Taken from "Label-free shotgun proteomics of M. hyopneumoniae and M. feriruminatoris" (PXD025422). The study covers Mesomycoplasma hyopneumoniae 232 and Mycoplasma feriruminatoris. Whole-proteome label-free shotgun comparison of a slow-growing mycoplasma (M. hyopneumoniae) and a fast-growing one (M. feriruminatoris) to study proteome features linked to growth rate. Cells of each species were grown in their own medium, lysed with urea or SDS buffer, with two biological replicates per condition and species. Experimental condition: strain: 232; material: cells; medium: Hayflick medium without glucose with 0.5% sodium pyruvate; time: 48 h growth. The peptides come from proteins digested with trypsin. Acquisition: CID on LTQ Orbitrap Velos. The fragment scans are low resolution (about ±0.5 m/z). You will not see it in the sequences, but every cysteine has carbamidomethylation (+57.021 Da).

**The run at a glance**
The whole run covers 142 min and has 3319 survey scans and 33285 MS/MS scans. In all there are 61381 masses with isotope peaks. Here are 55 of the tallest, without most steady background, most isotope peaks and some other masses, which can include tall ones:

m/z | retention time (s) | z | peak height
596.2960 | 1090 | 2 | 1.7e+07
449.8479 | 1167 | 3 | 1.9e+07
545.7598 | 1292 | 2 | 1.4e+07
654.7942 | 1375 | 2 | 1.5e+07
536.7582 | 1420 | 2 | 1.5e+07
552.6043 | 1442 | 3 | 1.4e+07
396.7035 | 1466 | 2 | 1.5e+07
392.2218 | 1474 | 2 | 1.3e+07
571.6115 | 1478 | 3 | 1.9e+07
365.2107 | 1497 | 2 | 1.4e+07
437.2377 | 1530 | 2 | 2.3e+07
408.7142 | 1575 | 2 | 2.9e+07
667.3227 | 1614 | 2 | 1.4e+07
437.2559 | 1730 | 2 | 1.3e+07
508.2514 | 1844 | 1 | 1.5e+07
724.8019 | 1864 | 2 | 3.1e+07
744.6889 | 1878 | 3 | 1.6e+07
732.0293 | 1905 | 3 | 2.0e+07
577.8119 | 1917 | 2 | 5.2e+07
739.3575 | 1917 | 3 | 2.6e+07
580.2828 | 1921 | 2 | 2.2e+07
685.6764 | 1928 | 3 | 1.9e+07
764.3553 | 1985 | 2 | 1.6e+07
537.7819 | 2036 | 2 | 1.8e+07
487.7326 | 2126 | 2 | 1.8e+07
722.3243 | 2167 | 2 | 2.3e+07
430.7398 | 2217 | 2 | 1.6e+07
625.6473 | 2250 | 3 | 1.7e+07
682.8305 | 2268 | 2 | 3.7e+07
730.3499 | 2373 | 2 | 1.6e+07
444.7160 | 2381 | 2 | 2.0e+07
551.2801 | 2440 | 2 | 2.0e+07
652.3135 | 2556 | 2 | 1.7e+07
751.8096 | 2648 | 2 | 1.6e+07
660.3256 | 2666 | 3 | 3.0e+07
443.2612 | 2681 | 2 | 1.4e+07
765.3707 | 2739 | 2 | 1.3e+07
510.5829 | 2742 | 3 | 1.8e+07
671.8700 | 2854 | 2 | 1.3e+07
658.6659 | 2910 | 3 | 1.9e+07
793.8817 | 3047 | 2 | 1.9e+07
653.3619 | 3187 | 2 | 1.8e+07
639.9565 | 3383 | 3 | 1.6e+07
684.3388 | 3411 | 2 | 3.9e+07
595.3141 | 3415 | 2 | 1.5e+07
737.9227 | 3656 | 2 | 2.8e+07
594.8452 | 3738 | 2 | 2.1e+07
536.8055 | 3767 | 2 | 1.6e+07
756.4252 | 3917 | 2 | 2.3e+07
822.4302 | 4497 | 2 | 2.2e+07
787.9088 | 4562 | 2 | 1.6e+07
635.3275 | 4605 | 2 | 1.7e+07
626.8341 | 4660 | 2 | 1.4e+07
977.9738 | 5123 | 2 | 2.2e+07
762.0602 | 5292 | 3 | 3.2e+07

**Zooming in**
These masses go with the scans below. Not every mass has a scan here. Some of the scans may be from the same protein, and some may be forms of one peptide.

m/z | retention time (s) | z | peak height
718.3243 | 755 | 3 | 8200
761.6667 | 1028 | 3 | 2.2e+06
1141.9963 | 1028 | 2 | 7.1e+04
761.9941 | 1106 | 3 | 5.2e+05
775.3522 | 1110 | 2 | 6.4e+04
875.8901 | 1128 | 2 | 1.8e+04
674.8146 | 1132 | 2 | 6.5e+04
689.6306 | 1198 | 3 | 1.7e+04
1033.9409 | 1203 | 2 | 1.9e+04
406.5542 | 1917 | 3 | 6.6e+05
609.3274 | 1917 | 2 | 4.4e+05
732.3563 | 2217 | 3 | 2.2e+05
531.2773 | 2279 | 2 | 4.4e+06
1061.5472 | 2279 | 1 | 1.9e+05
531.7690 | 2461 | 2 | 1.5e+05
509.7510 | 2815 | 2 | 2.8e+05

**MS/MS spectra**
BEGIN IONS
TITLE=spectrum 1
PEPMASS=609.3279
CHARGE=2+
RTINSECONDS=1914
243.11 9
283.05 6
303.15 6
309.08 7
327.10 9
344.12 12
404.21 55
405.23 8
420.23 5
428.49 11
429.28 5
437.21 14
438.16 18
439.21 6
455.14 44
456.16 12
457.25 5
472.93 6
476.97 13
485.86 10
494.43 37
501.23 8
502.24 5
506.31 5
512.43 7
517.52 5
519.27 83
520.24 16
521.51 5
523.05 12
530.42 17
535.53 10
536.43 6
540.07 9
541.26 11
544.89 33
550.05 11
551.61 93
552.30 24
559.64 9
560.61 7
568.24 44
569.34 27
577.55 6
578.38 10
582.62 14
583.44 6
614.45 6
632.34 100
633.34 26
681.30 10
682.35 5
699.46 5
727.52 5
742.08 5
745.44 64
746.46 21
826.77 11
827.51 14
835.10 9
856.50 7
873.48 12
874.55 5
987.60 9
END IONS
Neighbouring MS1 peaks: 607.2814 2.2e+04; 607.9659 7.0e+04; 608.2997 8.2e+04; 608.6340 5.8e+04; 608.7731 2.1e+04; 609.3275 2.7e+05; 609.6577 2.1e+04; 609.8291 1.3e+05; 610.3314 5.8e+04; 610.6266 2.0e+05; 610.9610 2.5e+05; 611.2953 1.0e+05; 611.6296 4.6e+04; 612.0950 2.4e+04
Rank 1: ETNQLLDTKR, very high
From: PB1 domain-containing protein (mhp683, Q5ZZM4, Mesomycoplasma hyopneumoniae)
Identified fragments:
ion	m/z
y5	632.34
y4	519.27
y6	745.44
y3	404.21
b5-H2O	568.24
b4-H2O	455.14
y8²⁺	494.43
y9²⁺	544.89
y5 M+1	633.34
y6 M+1	746.46
y4 M+1	520.24
y7²⁺	437.21
y7	873.48
b6-H2O	681.30
y8	987.60
b3-H2O	327.10
y3 M+1	405.23
y4-H2O	501.23
y7-NH3	856.50
y2	303.15
y5-H2O	614.45
y7 M+1	874.55
b6	699.46
y6-H2O	727.52

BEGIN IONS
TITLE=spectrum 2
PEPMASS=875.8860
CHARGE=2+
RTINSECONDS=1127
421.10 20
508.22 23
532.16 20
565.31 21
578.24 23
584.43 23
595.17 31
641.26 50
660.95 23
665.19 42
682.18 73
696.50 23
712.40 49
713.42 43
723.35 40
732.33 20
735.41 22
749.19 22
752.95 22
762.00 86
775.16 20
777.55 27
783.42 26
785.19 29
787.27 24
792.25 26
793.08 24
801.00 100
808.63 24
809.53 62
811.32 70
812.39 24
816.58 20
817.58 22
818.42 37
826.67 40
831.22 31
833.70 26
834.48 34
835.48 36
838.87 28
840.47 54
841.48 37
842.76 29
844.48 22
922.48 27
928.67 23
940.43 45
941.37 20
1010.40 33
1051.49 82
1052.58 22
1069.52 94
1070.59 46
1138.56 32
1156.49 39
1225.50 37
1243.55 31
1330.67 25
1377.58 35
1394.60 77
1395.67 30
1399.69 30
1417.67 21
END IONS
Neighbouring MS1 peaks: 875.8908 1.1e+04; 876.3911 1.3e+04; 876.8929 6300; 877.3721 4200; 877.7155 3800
Rank 1: EVKPESAQAESSSSNSN, very high
From: PB1 domain-containing protein (mhp683, Q5ZZM4, Mesomycoplasma hyopneumoniae)
Identified fragments:
ion	m/z
b10	1069.52
y15²⁺	762.00
b10-H2O	1051.49
y14	1394.60
y7	682.18
y8	811.32
b10 M+1	1070.59
b9	940.43
b7-H2O	723.35
b11	1156.49
y10	1010.40
b11-H2O	1138.56
y6	595.17
b12	1243.55
y14 M+1	1395.67
b9-H2O	922.48
b13	1330.67
y8 M+1	812.39
y6-NH3	578.24
y5	508.22
b10-H2O M+1	1052.58
y15-H2O²⁺	752.95
b5-H2O	565.31
b14	1417.67
b9 M+1	941.37
y4	421.10

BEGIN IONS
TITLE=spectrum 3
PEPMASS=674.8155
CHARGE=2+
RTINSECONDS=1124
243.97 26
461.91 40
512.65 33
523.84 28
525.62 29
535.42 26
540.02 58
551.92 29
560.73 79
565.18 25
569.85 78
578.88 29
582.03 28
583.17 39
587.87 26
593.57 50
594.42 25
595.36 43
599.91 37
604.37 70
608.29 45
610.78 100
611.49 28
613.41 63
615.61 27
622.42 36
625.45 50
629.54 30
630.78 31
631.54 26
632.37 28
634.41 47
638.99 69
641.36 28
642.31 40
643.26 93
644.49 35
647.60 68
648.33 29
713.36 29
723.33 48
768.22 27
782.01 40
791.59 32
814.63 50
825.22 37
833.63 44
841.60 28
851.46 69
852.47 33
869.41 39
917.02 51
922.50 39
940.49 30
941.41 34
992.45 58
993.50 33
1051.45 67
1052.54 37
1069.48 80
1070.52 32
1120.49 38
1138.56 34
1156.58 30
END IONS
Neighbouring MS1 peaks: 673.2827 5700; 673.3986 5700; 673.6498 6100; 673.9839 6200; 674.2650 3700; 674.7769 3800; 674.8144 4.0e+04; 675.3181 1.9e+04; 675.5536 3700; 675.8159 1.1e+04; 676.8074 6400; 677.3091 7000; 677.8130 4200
Compared with scan 2, this peptide measures about 402.14 Da lighter. The peaks in common include that scan's b9, b10 and b11. Moved by the same mass: scan 2's y10 to 608.29 (y6 here), y14 to 992.45 (y10 here).
Rank 1: EVKPESAQAESSS, very high
From: PB1 domain-containing protein (mhp683, Q5ZZM4, Mesomycoplasma hyopneumoniae)
Identified fragments:
ion	m/z
b10	1069.48
y10	992.45
y6	608.29
b5	583.17
b8	869.41
y11	1120.49
y10 M+1	993.50
b10 M+1	1070.52
b9	940.49
b11	1156.58
b11²⁺	578.88
y11-H2O²⁺	551.92
a7	713.36
b10²⁺	535.42
b5-H2O	565.18

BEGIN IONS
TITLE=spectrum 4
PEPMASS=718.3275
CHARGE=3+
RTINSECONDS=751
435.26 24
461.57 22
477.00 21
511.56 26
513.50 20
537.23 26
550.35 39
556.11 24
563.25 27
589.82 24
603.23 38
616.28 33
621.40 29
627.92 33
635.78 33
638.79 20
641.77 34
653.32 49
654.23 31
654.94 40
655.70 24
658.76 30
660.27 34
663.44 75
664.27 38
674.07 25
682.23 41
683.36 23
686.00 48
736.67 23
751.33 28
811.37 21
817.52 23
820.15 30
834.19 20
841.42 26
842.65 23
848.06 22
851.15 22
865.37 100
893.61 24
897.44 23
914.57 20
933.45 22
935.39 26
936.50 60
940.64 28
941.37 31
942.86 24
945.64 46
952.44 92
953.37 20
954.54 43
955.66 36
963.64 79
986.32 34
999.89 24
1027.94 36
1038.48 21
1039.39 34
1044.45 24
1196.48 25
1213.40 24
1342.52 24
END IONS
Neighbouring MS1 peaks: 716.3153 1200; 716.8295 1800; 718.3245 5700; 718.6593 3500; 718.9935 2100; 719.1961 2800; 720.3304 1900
Rank 1: VKPESAQAESSSSNSNDSNSK, very high
From: PB1 domain-containing protein (mhp683, Q5ZZM4, Mesomycoplasma hyopneumoniae)
Identified fragments:
ion	m/z
y8	865.37
y9	952.44
y19²⁺	963.64
y5	550.35
y6	664.27
y20²⁺	1027.94
y10	1039.39
y7	751.33
b9	940.64
y9-NH3	935.39
y17-H2O²⁺	841.42
y12-NH3	1196.48
y13	1342.52
y4	435.26
y12	1213.40
y9²⁺	477.00
b8	811.37
y9 M+1	953.37

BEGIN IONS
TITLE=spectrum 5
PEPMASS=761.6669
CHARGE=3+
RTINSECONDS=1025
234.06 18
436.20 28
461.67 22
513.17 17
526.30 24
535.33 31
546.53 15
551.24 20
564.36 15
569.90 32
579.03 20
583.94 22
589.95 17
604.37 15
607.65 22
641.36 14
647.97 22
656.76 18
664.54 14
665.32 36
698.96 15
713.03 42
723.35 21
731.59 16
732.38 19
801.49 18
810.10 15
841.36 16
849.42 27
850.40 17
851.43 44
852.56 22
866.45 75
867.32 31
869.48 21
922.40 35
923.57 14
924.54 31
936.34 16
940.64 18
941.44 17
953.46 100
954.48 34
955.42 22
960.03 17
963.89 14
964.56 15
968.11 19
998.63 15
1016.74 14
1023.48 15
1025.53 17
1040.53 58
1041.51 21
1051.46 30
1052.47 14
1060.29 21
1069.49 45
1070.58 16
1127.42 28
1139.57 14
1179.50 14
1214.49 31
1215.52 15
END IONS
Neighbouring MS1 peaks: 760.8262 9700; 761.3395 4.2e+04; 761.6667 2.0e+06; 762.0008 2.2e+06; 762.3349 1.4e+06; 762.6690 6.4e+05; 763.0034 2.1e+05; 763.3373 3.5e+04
Against scan 2, the neutral mass is about 532.22 Da heavier. The peaks in common include that scan's b9. Shifted by that mass: that scan's y4 to 953.46 (y9 here), y5 to 1040.53 (y10 here), y6 to 1127.42 (y11 here), y7 to 1214.49 (y12 here).
Rank 1: EVKPESAQAESSSSNSNDSN[Deamidated]SK, high; EVKPESAQAESSSSNSN[Deamidated]DSNSK, very low
Positional isomers that this scan does not fully resolve.
From: PB1 domain-containing protein (mhp683, Q5ZZM4, Mesomycoplasma hyopneumoniae)
Identified fragments, assuming the first:
ion	m/z
y9	953.46
y8	866.45
y10	1040.53
y6	665.32
b9-H2O	922.40
y9 M+1	954.48
b11-H2O²⁺	569.90
y12	1214.49
y8 M+1	867.32
b18²⁺	924.54
b10²⁺	535.33
b10-H2O	1051.46
y11	1127.42
y4	436.20
y8-NH3	849.42
y12²⁺	607.65
b8	869.48
b7-H2O	723.35
y10 M+1	1041.51
y5	551.24
b11²⁺	579.03
b19²⁺	968.11
y2	234.06
b9	940.64
b20²⁺	1025.53
y8-NH3 M+1	850.40
y9-NH3	936.34
y10-NH3	1023.48
b16²⁺	810.10
y12 M+1	1215.52
y11²⁺	564.36
y19²⁺	963.89
b10-H2O M+1	1052.47
b9-H2O M+1	923.57

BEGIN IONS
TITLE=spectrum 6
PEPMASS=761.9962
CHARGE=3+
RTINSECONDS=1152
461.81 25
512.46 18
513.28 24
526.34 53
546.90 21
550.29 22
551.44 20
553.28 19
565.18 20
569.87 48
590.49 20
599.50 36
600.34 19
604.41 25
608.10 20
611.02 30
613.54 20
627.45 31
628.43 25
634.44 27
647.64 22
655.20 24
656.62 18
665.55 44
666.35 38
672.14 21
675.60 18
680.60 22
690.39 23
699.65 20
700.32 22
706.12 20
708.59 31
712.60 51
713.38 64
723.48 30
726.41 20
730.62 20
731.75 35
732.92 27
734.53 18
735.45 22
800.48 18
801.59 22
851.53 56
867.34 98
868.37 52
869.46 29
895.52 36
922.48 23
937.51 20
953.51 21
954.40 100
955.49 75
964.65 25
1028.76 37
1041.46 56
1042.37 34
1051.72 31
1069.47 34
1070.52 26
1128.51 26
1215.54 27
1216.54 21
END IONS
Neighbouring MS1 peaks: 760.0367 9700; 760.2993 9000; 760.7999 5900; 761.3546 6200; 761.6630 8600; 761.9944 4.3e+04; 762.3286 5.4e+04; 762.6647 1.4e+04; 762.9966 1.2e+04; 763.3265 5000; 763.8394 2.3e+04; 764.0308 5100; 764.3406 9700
Rank 1: EVKPESAQAESSSSNSN[Deamidated]DSN[Deamidated]SK, low; EVKPESAQAESSSSN[Deamidated]SN[Deamidated]DSNSK, very low; EVKPESAQAESSSSN[Deamidated]SNDSN[Deamidated]SK, very low
Positional isomers that this scan does not fully resolve.
From: PB1 domain-containing protein (mhp683, Q5ZZM4, Mesomycoplasma hyopneumoniae)
Identified fragments, assuming the first:
ion	m/z
y9	954.40
y8	867.34
y9 M+1	955.49
y10	1041.46
y17²⁺	851.53
y8 M+1	868.37
y20²⁺	1028.76
y10 M+1	1042.37
b21²⁺ or b10	1069.47
y14²⁺	708.59
y12	1215.54
y11	1128.51
y19²⁺	964.65
b9-H2O	922.48
y12 M+1	1216.54

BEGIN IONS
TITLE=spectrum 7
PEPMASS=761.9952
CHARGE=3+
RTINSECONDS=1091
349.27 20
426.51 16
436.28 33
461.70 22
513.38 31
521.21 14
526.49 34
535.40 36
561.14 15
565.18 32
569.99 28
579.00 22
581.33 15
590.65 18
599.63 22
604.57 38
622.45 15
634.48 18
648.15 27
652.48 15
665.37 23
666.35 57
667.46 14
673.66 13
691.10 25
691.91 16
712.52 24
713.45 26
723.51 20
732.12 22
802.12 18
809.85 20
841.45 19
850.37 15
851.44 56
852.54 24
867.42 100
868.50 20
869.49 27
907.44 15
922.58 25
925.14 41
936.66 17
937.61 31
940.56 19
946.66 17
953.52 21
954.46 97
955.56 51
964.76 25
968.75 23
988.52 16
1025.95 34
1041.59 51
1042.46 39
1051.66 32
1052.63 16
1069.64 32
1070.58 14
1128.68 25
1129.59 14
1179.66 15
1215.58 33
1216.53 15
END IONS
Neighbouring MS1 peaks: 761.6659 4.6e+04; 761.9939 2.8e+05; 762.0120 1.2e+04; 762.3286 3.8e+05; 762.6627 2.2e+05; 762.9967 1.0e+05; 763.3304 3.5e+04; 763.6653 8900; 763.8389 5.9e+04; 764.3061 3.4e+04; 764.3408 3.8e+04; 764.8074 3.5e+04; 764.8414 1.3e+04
Relative to scan 5, the neutral mass is about 0.98 Da heavier. Shared peaks include scan 5's b8, b9, b10²⁺, b11²⁺, b16²⁺, b20²⁺ and y4.
Rank 1: EVKPESAQAESSSSNSN[Deamidated]DSN[Deamidated]SK, moderate; EVKPESAQAESSSSN[Deamidated]SNDSN[Deamidated]SK, very low; EVKPESAQAESSSSN[Deamidated]SN[Deamidated]DSNSK, very low
Positional isomers that this scan does not fully resolve.
From: PB1 domain-containing protein (mhp683, Q5ZZM4, Mesomycoplasma hyopneumoniae)
Identified fragments, assuming the first:
ion	m/z
y8	867.42
y9	954.46
y6	666.35
y17²⁺	851.44
y10	1041.59
y9 M+1	955.56
b18²⁺	925.14
y10 M+1	1042.46
b10²⁺	535.40
b20²⁺	1025.95
y12	1215.58
y4	436.28
y11²⁺	565.18
b10 or b21²⁺	1069.64
b11-H2O²⁺	569.99
b8	869.49
y19²⁺	964.76
b9-H2O	922.58
b19²⁺	968.75
b11²⁺	579.00
y3	349.27
y8 M+1	868.50
b16²⁺	809.85
b7-H2O	723.51
b9	940.56
b12²⁺	622.45
y8-NH3	850.37
b6-H2O	652.48
y12 M+1	1216.53
y6 M+1	667.46

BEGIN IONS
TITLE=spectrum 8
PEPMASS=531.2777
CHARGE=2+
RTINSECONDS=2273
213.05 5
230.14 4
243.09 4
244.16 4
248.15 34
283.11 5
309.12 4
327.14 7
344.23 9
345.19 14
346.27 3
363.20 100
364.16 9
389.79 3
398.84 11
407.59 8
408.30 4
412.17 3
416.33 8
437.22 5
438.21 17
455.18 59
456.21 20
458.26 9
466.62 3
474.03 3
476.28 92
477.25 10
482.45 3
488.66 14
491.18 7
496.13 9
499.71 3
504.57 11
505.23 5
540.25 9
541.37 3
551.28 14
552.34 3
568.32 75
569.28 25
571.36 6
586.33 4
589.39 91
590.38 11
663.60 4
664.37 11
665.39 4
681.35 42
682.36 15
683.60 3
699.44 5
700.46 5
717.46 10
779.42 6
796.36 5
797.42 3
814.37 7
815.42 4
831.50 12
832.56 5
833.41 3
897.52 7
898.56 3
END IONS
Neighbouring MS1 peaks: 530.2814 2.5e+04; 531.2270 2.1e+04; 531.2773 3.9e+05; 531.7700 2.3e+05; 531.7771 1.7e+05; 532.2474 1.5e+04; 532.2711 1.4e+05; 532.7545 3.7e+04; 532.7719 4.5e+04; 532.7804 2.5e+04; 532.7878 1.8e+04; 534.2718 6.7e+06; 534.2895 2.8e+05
Against scan 1, the neutral mass is about 156.10 Da lighter. Shifted by that mass: that scan's y3 to 248.15 (y2 here), y4 to 363.20 (y3 here), y5 to 476.28 (y4 here), y6 to 589.39 (y5 here), y7 to 717.46 (y6 here).
Rank 1: ETNQLLDTK, very high
From: PB1 domain-containing protein (mhp683, Q5ZZM4, Mesomycoplasma hyopneumoniae)
Identified fragments:
ion	m/z
y3	363.20
y4	476.28
y5	589.39
b5-H2O	568.32
b4-H2O	455.18
b6-H2O	681.35
y2	248.15
b3	345.19
y7	831.50
y5 M+1	590.38
y6	717.46
y4 M+1	477.25
y3 M+1	364.16
y7²⁺	416.33
b7	814.37
b8-H2O	897.52
b3-H2O	327.14
y5-H2O	571.36
y6-NH3	700.46
b7-H2O	796.36
y7 M+1	832.56
b2-H2O	213.05
b5	586.33
b7 M+1	815.42

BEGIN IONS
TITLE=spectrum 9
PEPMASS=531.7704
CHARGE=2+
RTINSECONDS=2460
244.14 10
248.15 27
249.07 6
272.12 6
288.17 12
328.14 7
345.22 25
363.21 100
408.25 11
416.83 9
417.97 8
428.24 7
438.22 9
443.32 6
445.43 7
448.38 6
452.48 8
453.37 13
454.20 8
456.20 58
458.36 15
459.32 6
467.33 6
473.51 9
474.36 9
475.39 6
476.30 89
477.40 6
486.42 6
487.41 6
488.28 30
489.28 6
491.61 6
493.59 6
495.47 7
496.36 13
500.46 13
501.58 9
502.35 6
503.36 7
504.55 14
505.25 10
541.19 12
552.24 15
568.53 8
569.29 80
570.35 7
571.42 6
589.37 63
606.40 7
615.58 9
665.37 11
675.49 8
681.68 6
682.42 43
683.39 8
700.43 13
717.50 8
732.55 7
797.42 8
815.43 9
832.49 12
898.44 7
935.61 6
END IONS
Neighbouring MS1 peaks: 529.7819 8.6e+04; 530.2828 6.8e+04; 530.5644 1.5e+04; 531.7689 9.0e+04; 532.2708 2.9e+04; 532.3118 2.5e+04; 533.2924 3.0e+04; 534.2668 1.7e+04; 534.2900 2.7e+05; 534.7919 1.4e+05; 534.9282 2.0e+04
Compared with scan 8, the neutral mass is about 0.99 Da heavier. Recurring here: that scan's y2, y3, y4, y5, y6 and y7²⁺.
Rank 1: ETN[Deamidated]QLLDTK, high
From: PB1 domain-containing protein (mhp683, Q5ZZM4, Mesomycoplasma hyopneumoniae)
Identified fragments:
ion	m/z
y3	363.21
y4	476.30
b5-H2O	569.29
y5	589.37
b4-H2O	456.20
b6-H2O	682.42
y2	248.15
y3-H2O	345.22
y8-H2O²⁺ or y4-H2O	458.36
b6 or y6-NH3	700.43
y7	832.49
y7²⁺	416.83
b7	815.43
y6	717.50
b7-H2O	797.42
b3-H2O	328.14
b8-H2O	898.44
y4 M+1	477.40
y8²⁺	467.33

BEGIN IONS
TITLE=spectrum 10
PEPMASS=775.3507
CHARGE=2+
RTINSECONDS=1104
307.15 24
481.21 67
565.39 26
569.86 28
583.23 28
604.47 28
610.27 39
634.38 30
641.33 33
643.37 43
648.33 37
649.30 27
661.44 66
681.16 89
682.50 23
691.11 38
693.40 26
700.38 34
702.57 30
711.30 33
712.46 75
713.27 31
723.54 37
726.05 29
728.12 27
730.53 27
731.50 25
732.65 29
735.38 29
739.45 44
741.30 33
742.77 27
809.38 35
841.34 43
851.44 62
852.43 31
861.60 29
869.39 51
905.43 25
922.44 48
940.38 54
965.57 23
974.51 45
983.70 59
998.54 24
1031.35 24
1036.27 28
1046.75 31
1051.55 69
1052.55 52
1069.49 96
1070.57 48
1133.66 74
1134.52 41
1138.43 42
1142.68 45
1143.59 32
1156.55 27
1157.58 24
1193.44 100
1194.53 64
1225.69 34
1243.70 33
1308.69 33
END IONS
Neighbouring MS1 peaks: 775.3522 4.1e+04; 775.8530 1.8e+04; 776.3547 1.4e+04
Against scan 3, the neutral mass is about 201.07 Da heavier. Recurring here: scan 3's b5, b8, b9, b10 and b11. Moved by the same mass: scan 3's y6 to 809.38 (y8 here), y10 to 1193.44 (y12 here).
Rank 1: EVKPESAQAESSSSN, very high
From: PB1 domain-containing protein (mhp683, Q5ZZM4, Mesomycoplasma hyopneumoniae)
Identified fragments:
ion	m/z
y12	1193.44
b10	1069.49
y7	681.16
y5	481.21
y13²⁺	661.44
y12 M+1	1194.53
b9	940.38
b8	869.39
b9-H2O	922.44
b10 M+1	1070.57
y6	610.27
y8	809.38
b7	741.30
b5	583.23
b11	1156.55
b5-H2O	565.39
y3	307.15
b11 M+1	1157.58

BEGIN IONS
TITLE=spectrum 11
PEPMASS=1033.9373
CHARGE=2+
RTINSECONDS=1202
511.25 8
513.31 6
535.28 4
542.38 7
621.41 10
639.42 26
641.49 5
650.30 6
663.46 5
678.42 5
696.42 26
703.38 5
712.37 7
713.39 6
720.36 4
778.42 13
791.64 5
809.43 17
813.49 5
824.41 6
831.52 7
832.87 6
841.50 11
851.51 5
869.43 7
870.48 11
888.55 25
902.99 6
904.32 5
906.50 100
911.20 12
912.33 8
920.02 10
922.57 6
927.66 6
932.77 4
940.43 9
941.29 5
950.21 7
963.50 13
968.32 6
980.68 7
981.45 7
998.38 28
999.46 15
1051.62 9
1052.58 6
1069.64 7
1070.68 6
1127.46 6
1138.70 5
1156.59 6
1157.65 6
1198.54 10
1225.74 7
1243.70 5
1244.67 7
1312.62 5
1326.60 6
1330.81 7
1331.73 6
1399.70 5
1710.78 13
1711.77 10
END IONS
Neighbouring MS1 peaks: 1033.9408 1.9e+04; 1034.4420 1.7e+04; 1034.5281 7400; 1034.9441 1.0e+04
Compared with scan 2, the neutral mass is about 316.10 Da heavier. The peaks in common include scan 2's b9, b10, b11, b12 and b13. Shifted by that mass: scan 2's y5 to 824.41 (y8 here), y6 to 911.20 (y9 here), y7 to 998.38 (y10 here), y8 to 1127.46 (y11 here), y10 to 1326.60 (y13 here).
Rank 1: EVKPESAQAESSSSNSNDSN, very high
From: PB1 domain-containing protein (mhp683, Q5ZZM4, Mesomycoplasma hyopneumoniae)
Identified fragments:
ion	m/z
y10	998.38
y10 M+1	999.46
y17	1710.78
y9	911.20
a8	841.50
y18²⁺	920.02
y12	1198.54
y17 M+1	1711.77
b10-H2O	1051.62
b9	940.43
y9 M+1	912.33
b10	1069.64
y10-NH3	981.45
b8	869.43
b13	1330.81
b12-H2O	1225.74
b9-H2O	922.57
y8	824.41
y11	1127.46
b10 M+1	1070.68
y13	1326.60
b13 M+1	1331.73
b11	1156.59
y6	650.30
b14-H2O	1399.70
b9 M+1	941.29
b11-H2O	1138.70
b12	1243.70
b8-H2O	851.51
b13-H2O	1312.62
y7-NH3	720.36

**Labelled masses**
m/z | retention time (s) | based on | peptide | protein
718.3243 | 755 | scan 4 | VKPESAQAESSSSNSNDSNSK | mhp683
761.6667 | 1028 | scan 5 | EVKPESAQAESSSSNSNDSN[Deamidated]SK (site uncertain) | mhp683
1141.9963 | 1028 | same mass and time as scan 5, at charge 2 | EVKPESAQAESSSSNSNDSN[Deamidated]SK (site uncertain) | mhp683
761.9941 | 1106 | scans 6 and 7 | EVKPESAQAESSSSNSN[Deamidated]DSN[Deamidated]SK (site uncertain) | mhp683
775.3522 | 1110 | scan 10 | EVKPESAQAESSSSN | mhp683
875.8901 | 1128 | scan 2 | EVKPESAQAESSSSNSN | mhp683
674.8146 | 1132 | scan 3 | EVKPESAQAESSS | mhp683
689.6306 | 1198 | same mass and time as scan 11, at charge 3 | EVKPESAQAESSSSNSNDSN | mhp683
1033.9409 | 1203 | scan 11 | EVKPESAQAESSSSNSNDSN | mhp683
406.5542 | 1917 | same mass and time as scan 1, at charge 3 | ETNQLLDTKR | mhp683
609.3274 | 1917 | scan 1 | ETNQLLDTKR | mhp683
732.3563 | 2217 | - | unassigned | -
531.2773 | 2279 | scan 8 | ETNQLLDTK | mhp683
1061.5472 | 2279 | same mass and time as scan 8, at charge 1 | ETNQLLDTK | mhp683
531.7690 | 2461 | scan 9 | ETN[Deamidated]QLLDTK | mhp683
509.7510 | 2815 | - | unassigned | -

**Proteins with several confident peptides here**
- Scans 1, 2, 3, 4, 5, 6, 7, 8, 9, 10 and 11: 8 peptides of PB1 domain-containing protein (mhp683, Q5ZZM4, Mesomycoplasma hyopneumoniae). These scans cover residues 677-698 and 765-774 of its 1194 residues.